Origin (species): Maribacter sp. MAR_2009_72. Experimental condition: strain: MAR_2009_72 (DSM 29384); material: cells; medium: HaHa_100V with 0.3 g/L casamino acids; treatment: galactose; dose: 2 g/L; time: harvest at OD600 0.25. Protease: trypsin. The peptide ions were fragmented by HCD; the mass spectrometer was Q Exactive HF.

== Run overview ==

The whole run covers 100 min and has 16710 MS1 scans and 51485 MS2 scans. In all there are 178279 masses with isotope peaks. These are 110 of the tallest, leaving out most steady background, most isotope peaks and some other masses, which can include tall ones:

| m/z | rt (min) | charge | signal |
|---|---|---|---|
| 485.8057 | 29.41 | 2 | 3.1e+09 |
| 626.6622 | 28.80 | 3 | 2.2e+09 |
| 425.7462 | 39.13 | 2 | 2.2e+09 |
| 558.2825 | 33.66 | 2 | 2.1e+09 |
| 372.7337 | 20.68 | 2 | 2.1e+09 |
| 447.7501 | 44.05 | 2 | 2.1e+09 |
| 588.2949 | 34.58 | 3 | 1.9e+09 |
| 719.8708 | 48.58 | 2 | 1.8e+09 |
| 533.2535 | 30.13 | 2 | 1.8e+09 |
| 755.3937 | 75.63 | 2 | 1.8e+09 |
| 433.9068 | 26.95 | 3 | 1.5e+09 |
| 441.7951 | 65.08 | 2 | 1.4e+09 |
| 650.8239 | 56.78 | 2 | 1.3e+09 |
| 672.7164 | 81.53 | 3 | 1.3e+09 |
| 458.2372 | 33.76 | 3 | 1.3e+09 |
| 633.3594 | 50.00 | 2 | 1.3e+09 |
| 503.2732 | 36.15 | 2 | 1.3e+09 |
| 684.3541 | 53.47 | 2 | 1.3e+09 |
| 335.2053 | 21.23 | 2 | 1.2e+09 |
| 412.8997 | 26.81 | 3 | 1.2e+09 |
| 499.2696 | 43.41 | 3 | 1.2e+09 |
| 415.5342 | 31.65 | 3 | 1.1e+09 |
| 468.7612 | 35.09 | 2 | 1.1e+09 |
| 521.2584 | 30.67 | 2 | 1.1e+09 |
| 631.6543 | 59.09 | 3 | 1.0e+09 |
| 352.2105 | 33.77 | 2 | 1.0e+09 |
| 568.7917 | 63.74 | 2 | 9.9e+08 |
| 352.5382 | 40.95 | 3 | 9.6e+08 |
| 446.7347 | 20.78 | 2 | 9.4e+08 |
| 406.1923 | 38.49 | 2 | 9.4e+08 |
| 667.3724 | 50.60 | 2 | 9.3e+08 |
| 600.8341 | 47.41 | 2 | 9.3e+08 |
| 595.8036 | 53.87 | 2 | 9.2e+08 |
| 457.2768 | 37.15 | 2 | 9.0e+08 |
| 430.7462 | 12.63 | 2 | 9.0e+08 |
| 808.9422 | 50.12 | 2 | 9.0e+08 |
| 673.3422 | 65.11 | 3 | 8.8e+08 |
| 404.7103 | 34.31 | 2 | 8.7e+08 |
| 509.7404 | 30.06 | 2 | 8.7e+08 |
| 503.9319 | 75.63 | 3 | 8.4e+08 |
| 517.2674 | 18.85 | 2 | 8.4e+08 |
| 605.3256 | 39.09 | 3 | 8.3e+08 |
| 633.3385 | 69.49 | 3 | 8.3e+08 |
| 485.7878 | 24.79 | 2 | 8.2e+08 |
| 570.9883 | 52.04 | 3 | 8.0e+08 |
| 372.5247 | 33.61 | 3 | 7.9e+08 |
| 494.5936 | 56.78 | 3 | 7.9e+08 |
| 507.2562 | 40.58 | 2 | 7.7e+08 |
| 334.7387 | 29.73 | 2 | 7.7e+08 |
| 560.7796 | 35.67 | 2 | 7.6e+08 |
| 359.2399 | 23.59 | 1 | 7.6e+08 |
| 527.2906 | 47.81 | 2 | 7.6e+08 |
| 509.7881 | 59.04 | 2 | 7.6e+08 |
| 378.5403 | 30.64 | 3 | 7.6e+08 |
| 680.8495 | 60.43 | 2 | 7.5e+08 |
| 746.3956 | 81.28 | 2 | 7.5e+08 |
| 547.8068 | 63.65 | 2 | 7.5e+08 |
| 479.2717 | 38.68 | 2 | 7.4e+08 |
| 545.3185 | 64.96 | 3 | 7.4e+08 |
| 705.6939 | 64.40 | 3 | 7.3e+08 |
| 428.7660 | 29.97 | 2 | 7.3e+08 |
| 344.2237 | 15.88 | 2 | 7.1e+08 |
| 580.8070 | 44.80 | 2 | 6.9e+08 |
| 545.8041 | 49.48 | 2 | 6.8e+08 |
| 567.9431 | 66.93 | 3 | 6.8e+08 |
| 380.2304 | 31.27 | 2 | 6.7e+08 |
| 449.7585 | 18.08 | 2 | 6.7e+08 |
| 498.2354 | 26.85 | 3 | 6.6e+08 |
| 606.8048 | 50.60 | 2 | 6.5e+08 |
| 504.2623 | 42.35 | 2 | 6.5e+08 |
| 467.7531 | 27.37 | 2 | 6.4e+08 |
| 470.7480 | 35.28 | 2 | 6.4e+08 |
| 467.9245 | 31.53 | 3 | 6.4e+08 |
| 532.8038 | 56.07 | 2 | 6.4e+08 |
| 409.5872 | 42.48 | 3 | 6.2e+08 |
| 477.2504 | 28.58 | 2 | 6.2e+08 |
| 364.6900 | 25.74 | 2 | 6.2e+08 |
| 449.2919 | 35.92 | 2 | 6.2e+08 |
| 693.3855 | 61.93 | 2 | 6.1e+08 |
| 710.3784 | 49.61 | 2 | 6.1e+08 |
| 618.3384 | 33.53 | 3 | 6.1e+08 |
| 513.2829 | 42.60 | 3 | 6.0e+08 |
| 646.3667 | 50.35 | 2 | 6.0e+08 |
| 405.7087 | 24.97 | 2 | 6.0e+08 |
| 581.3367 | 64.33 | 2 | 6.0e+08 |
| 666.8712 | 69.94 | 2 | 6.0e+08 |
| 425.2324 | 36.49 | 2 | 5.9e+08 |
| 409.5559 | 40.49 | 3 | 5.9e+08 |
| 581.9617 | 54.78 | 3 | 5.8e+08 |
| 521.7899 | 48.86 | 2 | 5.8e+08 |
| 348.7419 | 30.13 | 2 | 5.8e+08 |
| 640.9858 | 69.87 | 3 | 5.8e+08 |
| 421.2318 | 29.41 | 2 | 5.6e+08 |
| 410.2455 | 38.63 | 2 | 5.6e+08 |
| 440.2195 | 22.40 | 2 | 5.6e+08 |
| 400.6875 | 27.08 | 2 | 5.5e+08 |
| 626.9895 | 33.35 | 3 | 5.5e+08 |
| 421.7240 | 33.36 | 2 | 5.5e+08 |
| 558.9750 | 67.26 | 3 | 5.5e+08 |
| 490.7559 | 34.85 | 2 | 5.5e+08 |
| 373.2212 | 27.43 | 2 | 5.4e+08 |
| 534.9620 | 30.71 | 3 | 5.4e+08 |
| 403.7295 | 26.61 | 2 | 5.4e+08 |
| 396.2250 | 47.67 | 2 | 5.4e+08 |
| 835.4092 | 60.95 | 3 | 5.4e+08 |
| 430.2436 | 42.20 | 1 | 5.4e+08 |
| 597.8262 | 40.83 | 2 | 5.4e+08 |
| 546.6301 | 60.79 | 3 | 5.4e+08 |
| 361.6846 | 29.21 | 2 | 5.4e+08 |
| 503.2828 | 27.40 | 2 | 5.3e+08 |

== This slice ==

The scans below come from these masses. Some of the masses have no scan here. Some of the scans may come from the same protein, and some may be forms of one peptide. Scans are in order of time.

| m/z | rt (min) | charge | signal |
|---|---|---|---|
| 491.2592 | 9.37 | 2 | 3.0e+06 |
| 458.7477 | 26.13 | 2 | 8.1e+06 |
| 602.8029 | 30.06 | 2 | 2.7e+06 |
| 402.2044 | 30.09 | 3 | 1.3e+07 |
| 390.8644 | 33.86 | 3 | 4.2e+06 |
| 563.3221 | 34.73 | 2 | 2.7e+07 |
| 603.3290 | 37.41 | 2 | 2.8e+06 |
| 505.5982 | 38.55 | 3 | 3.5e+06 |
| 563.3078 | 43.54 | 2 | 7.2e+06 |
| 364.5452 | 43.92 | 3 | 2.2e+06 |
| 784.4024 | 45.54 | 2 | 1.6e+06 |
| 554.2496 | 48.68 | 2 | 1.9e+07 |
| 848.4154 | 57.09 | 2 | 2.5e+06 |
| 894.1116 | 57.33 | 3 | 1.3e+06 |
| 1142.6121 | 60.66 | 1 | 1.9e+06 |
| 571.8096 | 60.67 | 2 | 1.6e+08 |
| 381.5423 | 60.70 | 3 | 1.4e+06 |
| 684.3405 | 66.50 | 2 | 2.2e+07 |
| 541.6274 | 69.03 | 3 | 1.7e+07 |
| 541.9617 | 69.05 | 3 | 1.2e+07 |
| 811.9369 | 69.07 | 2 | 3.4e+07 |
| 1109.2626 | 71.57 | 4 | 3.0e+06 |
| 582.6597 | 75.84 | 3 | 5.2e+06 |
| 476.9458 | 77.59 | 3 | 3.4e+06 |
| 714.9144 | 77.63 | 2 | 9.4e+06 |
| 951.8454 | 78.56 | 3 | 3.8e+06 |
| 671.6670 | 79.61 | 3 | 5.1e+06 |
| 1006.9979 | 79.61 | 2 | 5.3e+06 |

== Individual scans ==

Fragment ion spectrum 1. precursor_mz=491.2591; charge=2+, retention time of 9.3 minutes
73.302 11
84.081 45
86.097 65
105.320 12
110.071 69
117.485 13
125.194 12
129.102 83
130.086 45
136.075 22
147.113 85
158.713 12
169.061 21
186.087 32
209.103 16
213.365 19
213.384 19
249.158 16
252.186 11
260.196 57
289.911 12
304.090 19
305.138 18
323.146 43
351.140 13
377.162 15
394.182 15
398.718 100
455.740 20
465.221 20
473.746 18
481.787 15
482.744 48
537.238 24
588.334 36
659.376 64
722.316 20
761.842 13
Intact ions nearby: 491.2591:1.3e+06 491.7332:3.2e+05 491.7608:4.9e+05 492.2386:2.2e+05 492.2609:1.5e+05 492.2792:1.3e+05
First choice: ANHAAQELK (confidence 99%)
Labelled peaks: Imm-K-NH3 84.081; Imm-L/I 86.097; Imm-H 110.071; y1-H2O 129.102; y1-NH3 130.086; y1 147.113; b2-NH3 169.061; b2 186.087; internal HA 209.103; y2 260.196; b3-H2O 305.138; b3 323.146; b4 394.182; y7++ 398.718; y8++ 455.740; b5 465.221; parent-NH3++ 482.744; y5 588.334; y6 659.376; b7 722.316

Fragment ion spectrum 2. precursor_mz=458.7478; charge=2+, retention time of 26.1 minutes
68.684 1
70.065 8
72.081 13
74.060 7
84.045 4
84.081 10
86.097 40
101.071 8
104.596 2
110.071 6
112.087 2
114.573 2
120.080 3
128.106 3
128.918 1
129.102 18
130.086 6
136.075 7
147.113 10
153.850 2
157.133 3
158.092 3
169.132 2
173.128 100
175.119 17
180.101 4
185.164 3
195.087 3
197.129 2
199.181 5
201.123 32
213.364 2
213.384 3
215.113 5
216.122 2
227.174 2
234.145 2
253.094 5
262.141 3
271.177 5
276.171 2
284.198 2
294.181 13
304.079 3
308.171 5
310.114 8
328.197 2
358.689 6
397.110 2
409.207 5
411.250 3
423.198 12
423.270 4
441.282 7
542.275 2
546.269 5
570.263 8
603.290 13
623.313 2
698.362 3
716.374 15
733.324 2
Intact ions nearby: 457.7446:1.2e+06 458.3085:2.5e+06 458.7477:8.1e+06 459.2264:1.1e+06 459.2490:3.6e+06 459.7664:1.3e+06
First choice: TVIGHDFK (confidence 99%)
Labelled peaks: Imm-V 72.081; a1 74.060; Imm-K-NH3 84.081; Imm-L/I 86.097; Imm-H 110.071; Imm-F 120.080; y1-H2O 129.102; y1-NH3 130.086; y1 147.113; a2 173.128; internal GH 195.087; b2 201.123; internal HD 253.094; y2-H2O 276.171; y2 294.181; internal IGH 308.171; internal GHD 310.114; y6++ 358.689; y3 409.207; internal IGHD 423.198; y4 546.269; y5 603.290; b6 623.313; y6-H2O 698.362; y6 716.374

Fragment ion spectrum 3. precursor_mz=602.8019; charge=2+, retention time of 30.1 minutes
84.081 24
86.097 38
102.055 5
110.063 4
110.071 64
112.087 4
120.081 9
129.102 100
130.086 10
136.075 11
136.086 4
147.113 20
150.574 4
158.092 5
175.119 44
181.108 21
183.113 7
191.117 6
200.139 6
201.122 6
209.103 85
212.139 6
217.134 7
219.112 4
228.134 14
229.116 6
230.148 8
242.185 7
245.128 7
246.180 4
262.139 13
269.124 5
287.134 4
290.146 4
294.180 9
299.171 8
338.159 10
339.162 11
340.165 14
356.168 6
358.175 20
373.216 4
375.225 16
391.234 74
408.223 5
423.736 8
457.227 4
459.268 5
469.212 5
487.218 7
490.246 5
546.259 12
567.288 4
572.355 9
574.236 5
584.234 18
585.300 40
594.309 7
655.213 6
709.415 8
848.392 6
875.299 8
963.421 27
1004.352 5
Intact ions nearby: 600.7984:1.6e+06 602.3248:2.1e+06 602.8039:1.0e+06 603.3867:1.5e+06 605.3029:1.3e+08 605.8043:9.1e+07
First choice: LKDYNYNFK (confidence 99%)
Labelled peaks: Imm-K-NH3 84.081; Imm-L/I 86.097; Imm-F 120.081; y1-H2O 129.102; y1-NH3 130.086; Imm-Y 136.075; y1 147.113; b2 242.185; y2 294.180; y3 408.223; y8++ 546.259; y6 848.392; y7 963.421

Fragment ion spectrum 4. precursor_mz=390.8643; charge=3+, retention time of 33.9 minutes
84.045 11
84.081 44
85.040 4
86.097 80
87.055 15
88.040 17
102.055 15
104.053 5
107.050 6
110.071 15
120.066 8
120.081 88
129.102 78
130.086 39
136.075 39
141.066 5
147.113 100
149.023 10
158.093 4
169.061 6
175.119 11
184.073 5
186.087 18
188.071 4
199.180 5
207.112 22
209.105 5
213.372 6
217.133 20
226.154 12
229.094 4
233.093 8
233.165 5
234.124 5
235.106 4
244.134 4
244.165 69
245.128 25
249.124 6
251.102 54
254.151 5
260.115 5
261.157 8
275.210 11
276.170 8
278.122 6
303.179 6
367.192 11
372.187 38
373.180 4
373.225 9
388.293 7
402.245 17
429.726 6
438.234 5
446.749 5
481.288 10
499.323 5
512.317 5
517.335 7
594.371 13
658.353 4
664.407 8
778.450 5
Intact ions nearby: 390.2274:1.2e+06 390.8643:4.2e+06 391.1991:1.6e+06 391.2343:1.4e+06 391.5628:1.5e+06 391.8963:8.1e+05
First choice: DYNNFELKK (confidence 99%)
From: DNA polymerase III subunit delta (holA, A0A223VAT4, Maribacter cobaltidurans)
Labelled peaks: Imm-E-H2O 84.045; Imm-K-NH3 84.081; Imm-L/I 86.097; Imm-N 87.055; a1 88.040; Imm-E 102.055; Imm-F 120.081; y1-H2O 129.102; y1-NH3 130.086; Imm-Y 136.075; y1 147.113; internal NN 229.094; a2 251.102; y2 275.210; y3 388.293; y7-NH3++ 438.234; y7++ 446.749; y4-H2O 499.323; y4 517.335; y5 664.407; y6 778.450

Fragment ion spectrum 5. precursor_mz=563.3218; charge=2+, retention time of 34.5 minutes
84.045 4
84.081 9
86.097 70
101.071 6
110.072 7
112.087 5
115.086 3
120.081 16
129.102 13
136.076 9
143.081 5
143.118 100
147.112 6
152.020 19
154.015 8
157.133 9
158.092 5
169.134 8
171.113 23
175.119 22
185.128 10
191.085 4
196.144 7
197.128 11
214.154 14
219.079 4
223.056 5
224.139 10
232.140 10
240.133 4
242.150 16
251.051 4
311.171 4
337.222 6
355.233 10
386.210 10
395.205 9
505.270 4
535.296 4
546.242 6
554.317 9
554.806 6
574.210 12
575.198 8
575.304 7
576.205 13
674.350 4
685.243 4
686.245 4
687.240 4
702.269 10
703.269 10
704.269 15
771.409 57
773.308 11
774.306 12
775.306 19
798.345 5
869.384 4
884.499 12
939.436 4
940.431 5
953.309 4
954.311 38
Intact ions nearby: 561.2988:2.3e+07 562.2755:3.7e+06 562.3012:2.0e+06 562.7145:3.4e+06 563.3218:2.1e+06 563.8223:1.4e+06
First choice: QLLPVNAQSR (confidence 60%)
Labelled peaks: Imm-Q-NH3 84.045; Imm-L/I 86.097; a1 101.071; Imm-R-NH3 112.087; y1-NH3 158.092; y1 175.119; a2 214.154; b2-H2O 224.139; b2 242.150; internal PVN 311.171; b3-H2O 337.222; b3 355.233; y7++ 386.210; parent-H2O++ 554.317; parent-NH3++ 554.806; y6 674.350; y7 771.409; y8 884.499

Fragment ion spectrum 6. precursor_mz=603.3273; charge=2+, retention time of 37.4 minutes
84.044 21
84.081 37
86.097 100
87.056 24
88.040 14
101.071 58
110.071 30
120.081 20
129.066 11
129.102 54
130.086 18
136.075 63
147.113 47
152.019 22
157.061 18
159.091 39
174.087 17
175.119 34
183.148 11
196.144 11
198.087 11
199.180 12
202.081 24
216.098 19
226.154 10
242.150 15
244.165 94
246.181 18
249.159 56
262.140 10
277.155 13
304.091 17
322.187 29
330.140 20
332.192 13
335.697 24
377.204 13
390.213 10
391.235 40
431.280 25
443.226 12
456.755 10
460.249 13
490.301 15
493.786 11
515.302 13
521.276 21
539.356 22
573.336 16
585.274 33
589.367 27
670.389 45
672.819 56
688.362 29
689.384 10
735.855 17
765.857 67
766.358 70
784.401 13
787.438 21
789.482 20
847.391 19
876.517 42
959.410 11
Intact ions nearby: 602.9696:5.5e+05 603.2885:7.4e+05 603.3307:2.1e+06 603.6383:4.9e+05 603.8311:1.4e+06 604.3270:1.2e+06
First choice: NSQSTVVVFPK (confidence 99%)
From: tRNA-2-methylthio-N(6)-dimethylallyladenosine synthase (miaB, A0A1H4JXP0, Maribacter dokdonensis)
Labelled peaks: Imm-Q-NH3 84.044; Imm-K-NH3 84.081; a1 87.056; Imm-Q 101.071; Imm-F 120.081; y1-H2O 129.102; y1-NH3 130.086; y1 147.113; a2 174.087; b2 202.081; y2-H2O 226.154; y2 244.165; b3 330.140; y3 391.235; y4 490.301; y9-H2O++ 493.786; y5 589.367; y7 789.482; y8 876.517

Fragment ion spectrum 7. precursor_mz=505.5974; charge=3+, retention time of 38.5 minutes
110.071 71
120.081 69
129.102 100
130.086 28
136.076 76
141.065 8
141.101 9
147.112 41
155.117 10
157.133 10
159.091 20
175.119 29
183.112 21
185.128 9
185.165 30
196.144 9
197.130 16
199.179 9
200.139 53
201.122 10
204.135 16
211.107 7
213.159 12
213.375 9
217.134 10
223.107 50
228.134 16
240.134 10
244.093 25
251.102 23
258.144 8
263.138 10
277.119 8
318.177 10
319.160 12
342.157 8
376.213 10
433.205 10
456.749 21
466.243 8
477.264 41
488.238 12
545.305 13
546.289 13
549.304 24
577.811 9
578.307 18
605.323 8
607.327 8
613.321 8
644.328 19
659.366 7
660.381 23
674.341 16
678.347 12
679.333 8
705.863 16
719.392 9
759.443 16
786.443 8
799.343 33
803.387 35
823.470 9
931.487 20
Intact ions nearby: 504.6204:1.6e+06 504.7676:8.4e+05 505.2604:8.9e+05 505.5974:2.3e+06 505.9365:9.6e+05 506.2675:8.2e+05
First choice: NLDQIKEENLE[Methyl]R (confidence 90%)
Labelled peaks: y1 175.119; a2 200.139; b2-NH3 211.107; b2 228.134; y2 318.177; y7++ 466.243; y4 545.305; y9-H2O++ 577.811; y9-NH3++ 578.307; y10++ 644.328; y5 674.341; y6 803.387; y7 931.487

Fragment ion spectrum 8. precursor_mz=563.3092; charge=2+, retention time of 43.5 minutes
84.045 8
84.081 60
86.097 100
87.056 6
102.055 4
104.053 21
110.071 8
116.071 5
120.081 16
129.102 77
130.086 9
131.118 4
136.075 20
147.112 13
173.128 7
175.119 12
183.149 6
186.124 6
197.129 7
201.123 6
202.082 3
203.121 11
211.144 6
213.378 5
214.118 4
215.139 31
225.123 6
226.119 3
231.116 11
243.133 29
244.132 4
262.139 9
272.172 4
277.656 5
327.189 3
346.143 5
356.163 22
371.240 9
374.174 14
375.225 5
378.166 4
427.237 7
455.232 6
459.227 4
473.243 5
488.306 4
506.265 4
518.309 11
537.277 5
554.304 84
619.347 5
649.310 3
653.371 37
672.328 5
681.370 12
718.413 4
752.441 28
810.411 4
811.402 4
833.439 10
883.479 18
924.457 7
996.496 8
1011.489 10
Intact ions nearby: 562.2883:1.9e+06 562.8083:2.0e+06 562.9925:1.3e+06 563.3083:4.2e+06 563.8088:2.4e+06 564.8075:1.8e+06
First choice: ELMVVPNAPR (confidence 99%)
Labelled peaks: Imm-E-H2O 84.045; Imm-L/I 86.097; Imm-N 87.056; a1 102.055; Imm-M 104.053; y1 175.119; internal VP 197.129; internal MV-CO 203.121; a2 215.139; b2-H2O 225.123; internal MV 231.116; b2 243.133; y2 272.172; y5++ 277.656; y6++ 327.189; b3-H2O 356.163; b3 374.174; internal MVVP 427.237; b4-H2O 455.232; b4 473.243; y5-NH3 537.277; y5 554.304; y6 653.371; y7 752.441; y8 883.479

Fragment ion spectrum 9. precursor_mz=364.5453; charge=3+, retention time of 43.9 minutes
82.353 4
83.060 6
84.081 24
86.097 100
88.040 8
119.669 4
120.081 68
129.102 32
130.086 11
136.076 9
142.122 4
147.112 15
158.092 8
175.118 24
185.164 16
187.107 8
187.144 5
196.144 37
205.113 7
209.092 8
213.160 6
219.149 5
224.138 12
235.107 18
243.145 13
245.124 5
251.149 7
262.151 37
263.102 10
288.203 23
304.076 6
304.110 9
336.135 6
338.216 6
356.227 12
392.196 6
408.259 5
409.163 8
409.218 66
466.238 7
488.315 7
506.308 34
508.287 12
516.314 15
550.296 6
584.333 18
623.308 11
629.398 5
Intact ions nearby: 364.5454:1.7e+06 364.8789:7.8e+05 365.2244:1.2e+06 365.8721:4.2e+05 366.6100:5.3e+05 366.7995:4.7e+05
First choice: NKIIDVFSR (confidence 99%)
Labelled peaks: Imm-K-NH3 84.081; Imm-L/I 86.097; Imm-D 88.040; Imm-F 120.081; y1-NH3 158.092; y1 175.118; y3++ 205.113; internal FS 235.107; b2 243.145; y2-NH3 245.124; y2 262.151; b3-H2O 338.216; b3 356.227; y3-NH3 392.196; y3 409.218; y4 508.287; b5 584.333; y5 623.308

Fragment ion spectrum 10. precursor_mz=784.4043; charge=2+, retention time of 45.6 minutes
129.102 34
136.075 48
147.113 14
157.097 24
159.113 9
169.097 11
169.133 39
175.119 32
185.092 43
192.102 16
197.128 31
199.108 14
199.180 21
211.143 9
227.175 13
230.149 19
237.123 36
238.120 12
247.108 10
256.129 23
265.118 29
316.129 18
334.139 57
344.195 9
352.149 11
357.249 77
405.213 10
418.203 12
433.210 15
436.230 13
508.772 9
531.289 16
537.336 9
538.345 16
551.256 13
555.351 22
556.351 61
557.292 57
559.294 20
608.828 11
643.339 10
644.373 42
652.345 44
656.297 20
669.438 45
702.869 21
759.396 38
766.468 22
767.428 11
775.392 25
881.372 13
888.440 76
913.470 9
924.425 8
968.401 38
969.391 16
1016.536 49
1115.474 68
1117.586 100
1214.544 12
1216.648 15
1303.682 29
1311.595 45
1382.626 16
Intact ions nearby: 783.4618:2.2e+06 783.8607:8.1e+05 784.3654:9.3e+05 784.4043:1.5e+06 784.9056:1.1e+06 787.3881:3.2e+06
First choice: YTSVTKEDILNER (confidence 99%)
Labelled peaks: Imm-Y 136.075; y1 175.119; internal IL-CO 199.180; internal IL 227.175; internal TK 230.149; a2 237.123; b2-H2O 247.108; b2 265.118; b3-H2O 334.139; b3 352.149; y3 418.203; b4-H2O 433.210; y8++ 508.772; y4 531.289; y9++ 559.294; y10++ 608.828; y11-H2O++ 643.339; y5 644.373; y11++ 652.345; y12++ 702.869; y6 759.396; parent-H2O++ 775.392; y7 888.440; b8 924.425; y8 1016.536; y9 1117.586; y10 1216.648; y11 1303.682

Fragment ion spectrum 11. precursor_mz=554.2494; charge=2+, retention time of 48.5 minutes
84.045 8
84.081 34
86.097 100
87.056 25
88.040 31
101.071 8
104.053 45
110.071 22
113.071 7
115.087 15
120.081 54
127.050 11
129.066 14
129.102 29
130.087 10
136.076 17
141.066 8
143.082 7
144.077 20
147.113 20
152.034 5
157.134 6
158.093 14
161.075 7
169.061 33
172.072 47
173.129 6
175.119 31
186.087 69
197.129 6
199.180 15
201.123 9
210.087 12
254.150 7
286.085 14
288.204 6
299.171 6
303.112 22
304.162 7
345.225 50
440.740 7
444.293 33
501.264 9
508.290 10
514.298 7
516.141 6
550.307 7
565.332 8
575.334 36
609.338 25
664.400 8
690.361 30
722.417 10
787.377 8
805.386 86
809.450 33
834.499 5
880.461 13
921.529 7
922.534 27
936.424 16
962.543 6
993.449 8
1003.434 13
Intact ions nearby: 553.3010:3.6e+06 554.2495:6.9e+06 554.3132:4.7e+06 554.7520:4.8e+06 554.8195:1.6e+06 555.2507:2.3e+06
First choice: NGMDDMVGLR (confidence 99%)
Labelled peaks: Imm-L/I 86.097; a1 87.056; Imm-D 88.040; Imm-M 104.053; a2 144.077; y1-NH3 158.093; b2 172.072; y1 175.119; b3-NH3 286.085; y2 288.204; b3 303.112; y3 345.225; y4 444.293; b5-NH3 516.141; y5 575.334; y6 690.361; y7-H2O 787.377; y7 805.386; y8 936.424; y9 993.449
Further peaks fit a co-eluting peptide: GQLSITGLYR, 2+, precursor 554.31. Ions: b2 186.087; b3 299.171; y4 508.290; y5 609.338; y6 722.417; y7 809.450; y8 922.534

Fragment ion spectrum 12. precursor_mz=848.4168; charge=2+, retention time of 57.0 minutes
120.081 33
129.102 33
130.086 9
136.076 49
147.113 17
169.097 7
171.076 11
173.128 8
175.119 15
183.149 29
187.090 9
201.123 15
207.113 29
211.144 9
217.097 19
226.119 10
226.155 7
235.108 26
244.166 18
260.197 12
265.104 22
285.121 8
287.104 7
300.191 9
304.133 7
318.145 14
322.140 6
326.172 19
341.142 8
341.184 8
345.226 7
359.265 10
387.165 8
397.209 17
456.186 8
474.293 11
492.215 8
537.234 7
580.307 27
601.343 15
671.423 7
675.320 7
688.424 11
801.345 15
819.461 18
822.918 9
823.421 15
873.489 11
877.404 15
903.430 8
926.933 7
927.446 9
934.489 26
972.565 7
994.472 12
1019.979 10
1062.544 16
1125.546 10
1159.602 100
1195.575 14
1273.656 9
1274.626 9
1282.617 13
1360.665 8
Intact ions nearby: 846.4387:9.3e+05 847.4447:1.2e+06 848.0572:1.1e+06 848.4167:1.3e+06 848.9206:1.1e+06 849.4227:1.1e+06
First choice: FSTSNPQDMTLDVIK (confidence 99%)
From: tRNA-2-methylthio-N(6)-dimethylallyladenosine synthase (miaB, A0A1H4JXP0, Maribacter dokdonensis)
Labelled peaks: Imm-F 120.081; y1-H2O 129.102; y1-NH3 130.086; y1 147.113; a2 207.113; b2-H2O 217.097; internal PQ 226.119; b2 235.108; y2 260.197; b3-H2O 318.145; y3 359.265; y4 474.293; b5 537.234; y10++ 580.307; y6 688.424; y7 819.461; y8 934.489; y9 1062.544; y10 1159.602; y11 1273.656; y12 1360.665

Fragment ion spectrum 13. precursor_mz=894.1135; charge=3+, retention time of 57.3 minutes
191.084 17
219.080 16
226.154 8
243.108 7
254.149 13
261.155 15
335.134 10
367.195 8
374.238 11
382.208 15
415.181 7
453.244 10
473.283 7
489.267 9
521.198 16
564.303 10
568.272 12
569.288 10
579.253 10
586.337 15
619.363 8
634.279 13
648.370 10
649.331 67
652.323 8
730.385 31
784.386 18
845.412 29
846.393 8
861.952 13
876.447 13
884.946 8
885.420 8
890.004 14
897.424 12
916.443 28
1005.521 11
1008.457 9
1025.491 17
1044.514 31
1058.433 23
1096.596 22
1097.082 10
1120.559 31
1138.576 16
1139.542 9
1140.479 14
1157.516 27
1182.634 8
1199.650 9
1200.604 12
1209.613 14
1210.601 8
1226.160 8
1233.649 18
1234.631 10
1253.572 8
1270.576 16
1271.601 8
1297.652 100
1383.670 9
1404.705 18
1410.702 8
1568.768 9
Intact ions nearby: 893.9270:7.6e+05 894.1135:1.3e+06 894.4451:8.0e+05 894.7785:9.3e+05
First choice: DPVTNDNTSGGVILPGVQADGSPNTVR (confidence 90%)
Labelled peaks: internal PGV 254.149; internal PGVQ 382.208; internal PGVQA 453.244; internal PGVQAD 568.272; y5 586.337; y13++ 649.331; y7 730.385; y8 845.412; y9 916.443; y10 1044.514; b11 1058.433; b12-NH3 1140.479; b12 1157.516; y12 1200.604; y25++ 1234.631; b13-NH3 1253.572; b13 1270.576; y13 1297.652; b14 1383.670
Further peaks fit a co-eluting peptide: ADIDYALQEAQTTYGK, 2+, precursor 893.93. Ions: b4 415.181; y9 1025.491; y10 1138.576; y11 1209.613

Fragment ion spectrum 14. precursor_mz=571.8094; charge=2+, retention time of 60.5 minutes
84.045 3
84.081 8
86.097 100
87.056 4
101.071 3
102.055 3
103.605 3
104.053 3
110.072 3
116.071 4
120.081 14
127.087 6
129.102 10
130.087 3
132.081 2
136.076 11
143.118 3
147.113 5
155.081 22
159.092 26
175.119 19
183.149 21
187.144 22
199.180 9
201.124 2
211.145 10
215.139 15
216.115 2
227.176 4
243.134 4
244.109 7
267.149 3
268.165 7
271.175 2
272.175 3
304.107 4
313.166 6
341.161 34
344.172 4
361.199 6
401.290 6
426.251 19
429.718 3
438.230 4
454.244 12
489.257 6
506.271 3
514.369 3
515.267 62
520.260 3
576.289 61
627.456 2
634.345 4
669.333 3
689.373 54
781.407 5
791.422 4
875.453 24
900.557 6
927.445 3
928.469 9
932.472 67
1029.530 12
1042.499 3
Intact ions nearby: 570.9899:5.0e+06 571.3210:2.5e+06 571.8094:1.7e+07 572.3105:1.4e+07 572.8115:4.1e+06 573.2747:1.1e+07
First choice: LPGWISQWR (confidence 99%)
Labelled peaks: Imm-Q-NH3 84.045; Imm-L/I 86.097; Imm-Q 101.071; internal PG-CO 127.087; internal PG 155.081; Imm-W 159.092; y1 175.119; a2 183.149; internal IS 201.124; b2 211.145; internal GW-CO 216.115; internal GW 244.109; b3 268.165; internal PGW 341.161; y2-NH3 344.172; y2 361.199; a4 426.251; y6-NH3++ 429.718; y6++ 438.230; b4 454.244; y3 489.257; y8++ 515.267; y4 576.289; internal PGWISQ 669.333; y5 689.373; y6 875.453; y7 932.472; y8 1029.530

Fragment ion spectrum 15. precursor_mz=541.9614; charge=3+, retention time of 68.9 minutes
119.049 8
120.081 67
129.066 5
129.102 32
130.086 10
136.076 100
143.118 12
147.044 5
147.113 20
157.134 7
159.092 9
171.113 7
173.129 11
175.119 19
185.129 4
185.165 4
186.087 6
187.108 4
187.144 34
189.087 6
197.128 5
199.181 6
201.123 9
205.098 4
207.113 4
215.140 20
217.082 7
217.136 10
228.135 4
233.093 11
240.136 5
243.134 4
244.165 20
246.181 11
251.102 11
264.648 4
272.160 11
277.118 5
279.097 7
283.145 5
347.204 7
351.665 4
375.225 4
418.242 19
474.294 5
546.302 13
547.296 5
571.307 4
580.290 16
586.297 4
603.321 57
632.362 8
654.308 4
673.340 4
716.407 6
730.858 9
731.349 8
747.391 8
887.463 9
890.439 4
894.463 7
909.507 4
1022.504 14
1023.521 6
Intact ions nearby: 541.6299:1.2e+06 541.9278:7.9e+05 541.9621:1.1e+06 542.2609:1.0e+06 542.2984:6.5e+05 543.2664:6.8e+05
First choice: TLGIFGFGNIGQATAR selected as M+1 (confidence 99%)
Labelled peaks: Imm-F 120.081; y1 175.119; a2 187.144; b2-H2O 197.128; b2 215.140; a3 244.165; y5-H2O++ 264.648; b3 272.160; y3 347.204; y4 418.242; y5 546.302; y6-NH3 586.297; y6 603.321; y7 716.407; y9 887.463; b9-NH3 890.439

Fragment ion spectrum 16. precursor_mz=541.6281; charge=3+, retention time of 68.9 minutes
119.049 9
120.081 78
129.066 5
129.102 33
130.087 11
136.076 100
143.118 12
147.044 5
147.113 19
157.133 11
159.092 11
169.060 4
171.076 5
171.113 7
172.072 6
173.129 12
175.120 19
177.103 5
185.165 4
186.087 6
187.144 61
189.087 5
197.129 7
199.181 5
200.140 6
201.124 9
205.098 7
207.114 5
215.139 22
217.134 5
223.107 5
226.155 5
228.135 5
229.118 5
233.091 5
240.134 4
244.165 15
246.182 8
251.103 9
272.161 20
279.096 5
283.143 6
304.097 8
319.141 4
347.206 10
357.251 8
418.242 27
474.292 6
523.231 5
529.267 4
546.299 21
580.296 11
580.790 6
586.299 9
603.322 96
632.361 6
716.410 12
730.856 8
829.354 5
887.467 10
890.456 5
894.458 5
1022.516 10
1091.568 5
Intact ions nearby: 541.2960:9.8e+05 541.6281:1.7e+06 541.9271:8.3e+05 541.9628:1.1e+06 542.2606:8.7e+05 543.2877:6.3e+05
First choice: TLGIFGFGNIGQATAR (confidence 99%)
Labelled peaks: Imm-F 120.081; internal LG-CO 143.118; internal LG 171.113; internal GN 172.072; y1 175.120; internal FG-CO 177.103; internal GQ 186.087; a2 187.144; b2-H2O 197.129; internal NI-CO 200.140; internal FG 205.098; b2 215.139; internal NI 228.135; a3 244.165; b3 272.161; internal FGN 319.141; y3 347.206; y4 418.242; y5-NH3 529.267; y5 546.299; y6-NH3 586.299; y6 603.322; y7 716.410; y9 887.467; y11 1091.568

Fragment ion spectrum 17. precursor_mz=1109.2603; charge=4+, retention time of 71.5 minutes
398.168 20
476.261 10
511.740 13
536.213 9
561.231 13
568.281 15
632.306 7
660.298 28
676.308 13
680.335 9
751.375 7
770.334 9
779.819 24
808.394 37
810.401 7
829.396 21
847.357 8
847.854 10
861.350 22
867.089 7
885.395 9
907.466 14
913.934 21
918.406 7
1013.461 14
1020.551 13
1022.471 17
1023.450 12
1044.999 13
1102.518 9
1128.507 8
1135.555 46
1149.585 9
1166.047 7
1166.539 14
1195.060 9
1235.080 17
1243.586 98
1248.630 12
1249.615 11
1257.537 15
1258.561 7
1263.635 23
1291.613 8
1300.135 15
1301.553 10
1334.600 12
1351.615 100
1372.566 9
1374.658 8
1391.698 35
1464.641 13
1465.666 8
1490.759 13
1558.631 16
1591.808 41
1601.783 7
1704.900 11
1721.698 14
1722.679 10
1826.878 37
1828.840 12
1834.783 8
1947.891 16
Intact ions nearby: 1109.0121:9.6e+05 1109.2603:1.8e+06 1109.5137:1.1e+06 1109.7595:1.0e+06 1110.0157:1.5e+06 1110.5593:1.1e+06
First choice: WAYDYSKVDEN[Deamidated]GEYILPGQDYVPQHIPLQQDEEELNH selected as M+1 (confidence 90%)
Labelled peaks: internal PGQD 398.168; internal PQHI 476.261; b4 536.213; internal PGQDY 561.231; internal PGQDYV 660.298; y11++ 676.308; y6 770.334; b13++ 779.819; y21+++ 829.396; b14++ 861.350; y22+++ 867.089; y15++ 913.934; b8 1013.461; y17++ 1044.999; y18++ 1102.518; b9 1128.507; y19++ 1166.539; y20++ 1195.060; y21-NH3++ 1235.080; y21++ 1243.586; b10 1257.537; y22-NH3++ 1291.613; y22++ 1300.135; y11-NH3 1334.600; y11 1351.615; b11 1372.566; b13 1558.631; y13 1601.783; b14 1721.698; y15 1826.878; b15 1834.783; b16 1947.891

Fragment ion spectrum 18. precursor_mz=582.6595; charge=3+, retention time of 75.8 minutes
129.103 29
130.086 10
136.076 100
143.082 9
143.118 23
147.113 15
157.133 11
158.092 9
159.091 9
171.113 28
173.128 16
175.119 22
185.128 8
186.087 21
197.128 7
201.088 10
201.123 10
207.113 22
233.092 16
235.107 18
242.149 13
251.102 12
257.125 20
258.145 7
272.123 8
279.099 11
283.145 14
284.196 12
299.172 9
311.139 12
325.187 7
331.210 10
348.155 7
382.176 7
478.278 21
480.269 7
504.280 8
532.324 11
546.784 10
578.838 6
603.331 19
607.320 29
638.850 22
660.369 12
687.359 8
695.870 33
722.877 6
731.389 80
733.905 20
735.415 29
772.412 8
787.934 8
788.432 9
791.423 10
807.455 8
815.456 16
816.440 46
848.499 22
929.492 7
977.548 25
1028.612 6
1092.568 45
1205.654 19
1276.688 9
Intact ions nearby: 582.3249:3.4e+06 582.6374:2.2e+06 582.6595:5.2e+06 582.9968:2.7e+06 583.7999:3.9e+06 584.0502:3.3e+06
First choice: LGIANALDELKEFGVR selected as M+1 (confidence 99%)
Labelled peaks: a2 143.118; internal IA-CO 157.133; y1-NH3 158.092; b2 171.113; y1 175.119; internal IA 185.128; internal AN 186.087; internal GIA 242.149; internal ANA 257.125; internal KE 258.145; b3 284.196; internal IAN 299.172; y3 331.210; y4 478.278; y8-H2O++ 480.269; y9++ 546.784; y10++ 603.331; y5 607.320; y11++ 638.850; y12-NH3++ 687.359; y12++ 695.870; y13-NH3++ 722.877; y13++ 731.389; y6 735.415; y14++ 787.934; y14++ isotope 788.432; y15++ 816.440; y7 848.499; y8 977.548; y9 1092.568; y10 1205.654; y11 1276.688

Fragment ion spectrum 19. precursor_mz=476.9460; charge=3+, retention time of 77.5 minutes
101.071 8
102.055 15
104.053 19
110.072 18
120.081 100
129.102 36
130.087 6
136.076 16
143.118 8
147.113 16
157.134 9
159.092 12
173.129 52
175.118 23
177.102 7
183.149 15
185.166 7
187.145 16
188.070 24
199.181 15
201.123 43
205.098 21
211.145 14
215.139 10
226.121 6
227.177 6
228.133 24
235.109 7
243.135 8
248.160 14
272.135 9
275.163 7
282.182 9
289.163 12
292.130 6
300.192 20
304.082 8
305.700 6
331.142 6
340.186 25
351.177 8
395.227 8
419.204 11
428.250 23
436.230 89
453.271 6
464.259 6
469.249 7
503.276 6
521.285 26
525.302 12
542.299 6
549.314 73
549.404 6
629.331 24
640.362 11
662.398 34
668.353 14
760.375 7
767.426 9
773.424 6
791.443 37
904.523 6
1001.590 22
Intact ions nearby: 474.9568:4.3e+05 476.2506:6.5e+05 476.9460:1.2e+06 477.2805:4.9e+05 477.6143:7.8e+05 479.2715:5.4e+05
First choice: SLVQPLEIIFNR (confidence 99%)
Labelled peaks: Imm-Q 101.071; Imm-E 102.055; Imm-F 120.081; a2 173.129; y1 175.118; internal PL-CO 183.149; internal II-CO 199.181; b2 201.123; internal PL 211.145; internal LE-CO 215.139; internal II 227.177; internal VQ 228.133; internal LE 243.135; y2-NH3 272.135; y4++ 275.163; b3-H2O 282.182; y2 289.163; b3 300.192; internal PLE 340.186; y3-NH3 419.204; b4 428.250; y3 436.230; internal PLEI 453.271; b5 525.302; y4 549.314; y5 662.398; b7 767.426; y6-H2O 773.424; y6 791.443; y7 904.523

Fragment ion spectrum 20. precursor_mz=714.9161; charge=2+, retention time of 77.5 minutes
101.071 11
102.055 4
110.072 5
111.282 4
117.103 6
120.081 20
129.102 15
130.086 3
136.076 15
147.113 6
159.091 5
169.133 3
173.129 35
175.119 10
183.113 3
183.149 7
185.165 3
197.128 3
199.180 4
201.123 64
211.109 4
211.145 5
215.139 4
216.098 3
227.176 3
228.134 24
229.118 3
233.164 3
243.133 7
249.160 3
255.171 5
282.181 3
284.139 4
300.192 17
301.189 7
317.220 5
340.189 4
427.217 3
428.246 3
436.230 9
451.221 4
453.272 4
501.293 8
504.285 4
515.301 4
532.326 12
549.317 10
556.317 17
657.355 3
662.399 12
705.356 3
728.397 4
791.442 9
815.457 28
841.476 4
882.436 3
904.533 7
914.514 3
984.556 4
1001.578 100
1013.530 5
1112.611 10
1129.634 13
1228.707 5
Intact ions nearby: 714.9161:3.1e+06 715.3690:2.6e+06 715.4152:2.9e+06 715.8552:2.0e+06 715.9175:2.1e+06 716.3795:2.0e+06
Same neutral mass as scan 19, at another charge and at about the same time. The peaks in common include that scan's b3, b4, y1, y3, y4, y5, y6 and y7.
First choice: SLVQPLEIIFNR (confidence 99%)
Labelled peaks: Imm-Q 101.071; Imm-E 102.055; Imm-F 120.081; a2 173.129; y1 175.119; b2-H2O 183.113; internal PL-CO 183.149; internal II-CO 199.180; b2 201.123; internal PL 211.145; internal LE-CO 215.139; internal II 227.176; internal VQ 228.134; internal LE 243.133; b3-H2O 282.181; b3 300.192; internal PLE 340.189; b4 428.246; y3 436.230; internal PLEI 453.272; y8++ 501.293; y4 549.317; y9-H2O++ 556.317; y5 662.399; y6 791.442; y7 904.533; y8-NH3 984.556; y8 1001.578; y9-NH3 1112.611; y9 1129.634; y10 1228.707

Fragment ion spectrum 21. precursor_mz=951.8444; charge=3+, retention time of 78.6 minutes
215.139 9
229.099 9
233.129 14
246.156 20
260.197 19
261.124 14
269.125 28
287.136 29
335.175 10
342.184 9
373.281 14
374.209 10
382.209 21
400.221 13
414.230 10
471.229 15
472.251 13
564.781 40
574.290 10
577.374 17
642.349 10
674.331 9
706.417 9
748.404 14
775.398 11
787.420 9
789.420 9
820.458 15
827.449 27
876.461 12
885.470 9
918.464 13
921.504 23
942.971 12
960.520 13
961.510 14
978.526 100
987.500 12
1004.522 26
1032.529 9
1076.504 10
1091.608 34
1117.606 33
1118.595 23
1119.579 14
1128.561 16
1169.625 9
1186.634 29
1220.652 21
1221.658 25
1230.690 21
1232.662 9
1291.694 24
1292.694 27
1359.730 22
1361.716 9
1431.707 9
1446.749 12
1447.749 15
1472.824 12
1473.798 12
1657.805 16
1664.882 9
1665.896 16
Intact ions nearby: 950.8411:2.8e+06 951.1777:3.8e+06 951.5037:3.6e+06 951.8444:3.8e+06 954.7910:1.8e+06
First choice: ANTILESLSKEPYLAEIGTNEGFILK selected as M+3 (confidence 99%)
Labelled peaks: internal TI 215.139; internal PY-CO 233.129; y2 260.197; internal PY 261.124; b3-H2O 269.125; b3 287.136; y3 373.281; internal PYL 374.209; b4-H2O 382.209; b4 400.221; internal PYLAE 574.290; y5 577.374; b6 642.349; y6 706.417; y7 820.458; y8 921.504; y9-H2O 960.520; y17++ 961.510; y9 978.526; y10 1091.608; y21++ 1169.625; b11 1186.634; y11 1220.652; y11 isotope 1221.658; y12 1291.694; y12 isotope 1292.694; b13 1446.749; b13 isotope 1447.749; y15 1664.882; y15 isotope 1665.896

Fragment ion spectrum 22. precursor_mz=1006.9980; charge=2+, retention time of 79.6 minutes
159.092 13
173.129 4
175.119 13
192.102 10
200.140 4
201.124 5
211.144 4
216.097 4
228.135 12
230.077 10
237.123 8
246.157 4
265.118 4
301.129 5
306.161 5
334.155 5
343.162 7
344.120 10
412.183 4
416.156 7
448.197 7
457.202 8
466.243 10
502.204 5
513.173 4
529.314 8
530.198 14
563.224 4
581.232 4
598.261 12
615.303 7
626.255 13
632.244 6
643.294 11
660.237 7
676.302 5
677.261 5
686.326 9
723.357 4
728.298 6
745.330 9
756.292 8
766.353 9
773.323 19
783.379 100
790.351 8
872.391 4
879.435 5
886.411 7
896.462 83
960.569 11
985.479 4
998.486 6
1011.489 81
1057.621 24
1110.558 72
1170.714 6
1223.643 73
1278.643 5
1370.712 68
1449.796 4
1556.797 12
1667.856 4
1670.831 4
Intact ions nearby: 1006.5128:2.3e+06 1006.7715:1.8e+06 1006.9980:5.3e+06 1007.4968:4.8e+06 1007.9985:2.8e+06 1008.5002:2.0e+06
First choice: INDNWFLVDLPGYGYAR (confidence 99%)
From: Probable GTP-binding protein EngB (engB, A0A223V826, Maribacter cobaltidurans)
Labelled peaks: Imm-W 159.092; y1 175.119; a2 200.140; internal LP 211.144; b2 228.135; internal ND 230.077; y2 246.157; internal NW 301.129; internal WF-CO 306.161; internal WF 334.155; b3 343.162; internal NDN 344.120; internal DNW 416.156; internal NWF 448.197; b4 457.202; y4 466.243; internal NDNW 530.198; internal DNWF 563.224; b5-NH3 626.255; y6 686.326; y7-NH3 766.353; b6-NH3 773.323; y7 783.379; b6 790.351; y8-NH3 879.435; b7-NH3 886.411; y8 896.462; b8-NH3 985.479; parent-NH3++ 998.486; y9 1011.489; y10 1110.558; y11 1223.643; y12 1370.712; y13 1556.797; y14 1670.831

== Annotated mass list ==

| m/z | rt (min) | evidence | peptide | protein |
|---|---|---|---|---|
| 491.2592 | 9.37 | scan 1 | ANHAAQELK | - |
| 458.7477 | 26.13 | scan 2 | TVIGHDFK | - |
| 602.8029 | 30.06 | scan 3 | LKDYNYNFK | - |
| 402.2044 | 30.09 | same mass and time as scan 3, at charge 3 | LKDYNYNFK | - |
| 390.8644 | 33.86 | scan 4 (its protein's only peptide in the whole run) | DYNNFELKK | holA (rests on one peptide) |
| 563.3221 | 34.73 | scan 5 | QLLPVNAQSR (uncertain) | - |
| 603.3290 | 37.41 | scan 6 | NSQSTVVVFPK | miaB |
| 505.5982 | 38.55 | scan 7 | NLDQIKEENLE[Methyl]R | - |
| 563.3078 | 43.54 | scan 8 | ELMVVPNAPR | - |
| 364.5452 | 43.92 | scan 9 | NKIIDVFSR | - |
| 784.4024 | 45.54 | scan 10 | YTSVTKEDILNER | - |
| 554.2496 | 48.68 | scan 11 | NGMDDMVGLR | - |
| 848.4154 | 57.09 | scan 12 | FSTSNPQDMTLDVIK | miaB |
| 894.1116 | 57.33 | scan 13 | DPVTNDNTSGGVILPGVQADGSPNTVR | - |
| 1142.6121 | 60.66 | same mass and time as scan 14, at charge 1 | LPGWISQWR | - |
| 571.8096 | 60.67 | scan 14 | LPGWISQWR | - |
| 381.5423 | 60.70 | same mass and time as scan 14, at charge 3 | LPGWISQWR | - |
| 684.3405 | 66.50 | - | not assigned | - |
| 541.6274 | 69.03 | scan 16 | TLGIFGFGNIGQATAR | - |
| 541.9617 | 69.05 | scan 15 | TLGIFGFGNIGQATAR selected as M+1 | - |
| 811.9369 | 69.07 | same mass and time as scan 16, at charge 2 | TLGIFGFGNIGQATAR | - |
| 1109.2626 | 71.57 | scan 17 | WAYDYSKVDEN[Deamidated]GEYILPGQDYVPQHIPLQQDEEELNH selected as M+1 | - |
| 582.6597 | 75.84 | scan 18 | LGIANALDELKEFGVR selected as M+1 | - |
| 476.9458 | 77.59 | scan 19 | SLVQPLEIIFNR | - |
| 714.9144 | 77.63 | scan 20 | SLVQPLEIIFNR | - |
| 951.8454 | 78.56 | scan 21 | ANTILESLSKEPYLAEIGTNEGFILK selected as M+3 | - |
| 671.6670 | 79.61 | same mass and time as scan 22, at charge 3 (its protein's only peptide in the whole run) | INDNWFLVDLPGYGYAR | engB (rests on one peptide) |
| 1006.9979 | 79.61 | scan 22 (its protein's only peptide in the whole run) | INDNWFLVDLPGYGYAR | engB (rests on one peptide) |

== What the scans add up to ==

- Scans 6 and 12: 2 peptides of tRNA-2-methylthio-N(6)-dimethylallyladenosine synthase (miaB, A0A1H4JXP0, Maribacter dokdonensis). These scans cover residues 283-297 and 452-462 of its 494 residues.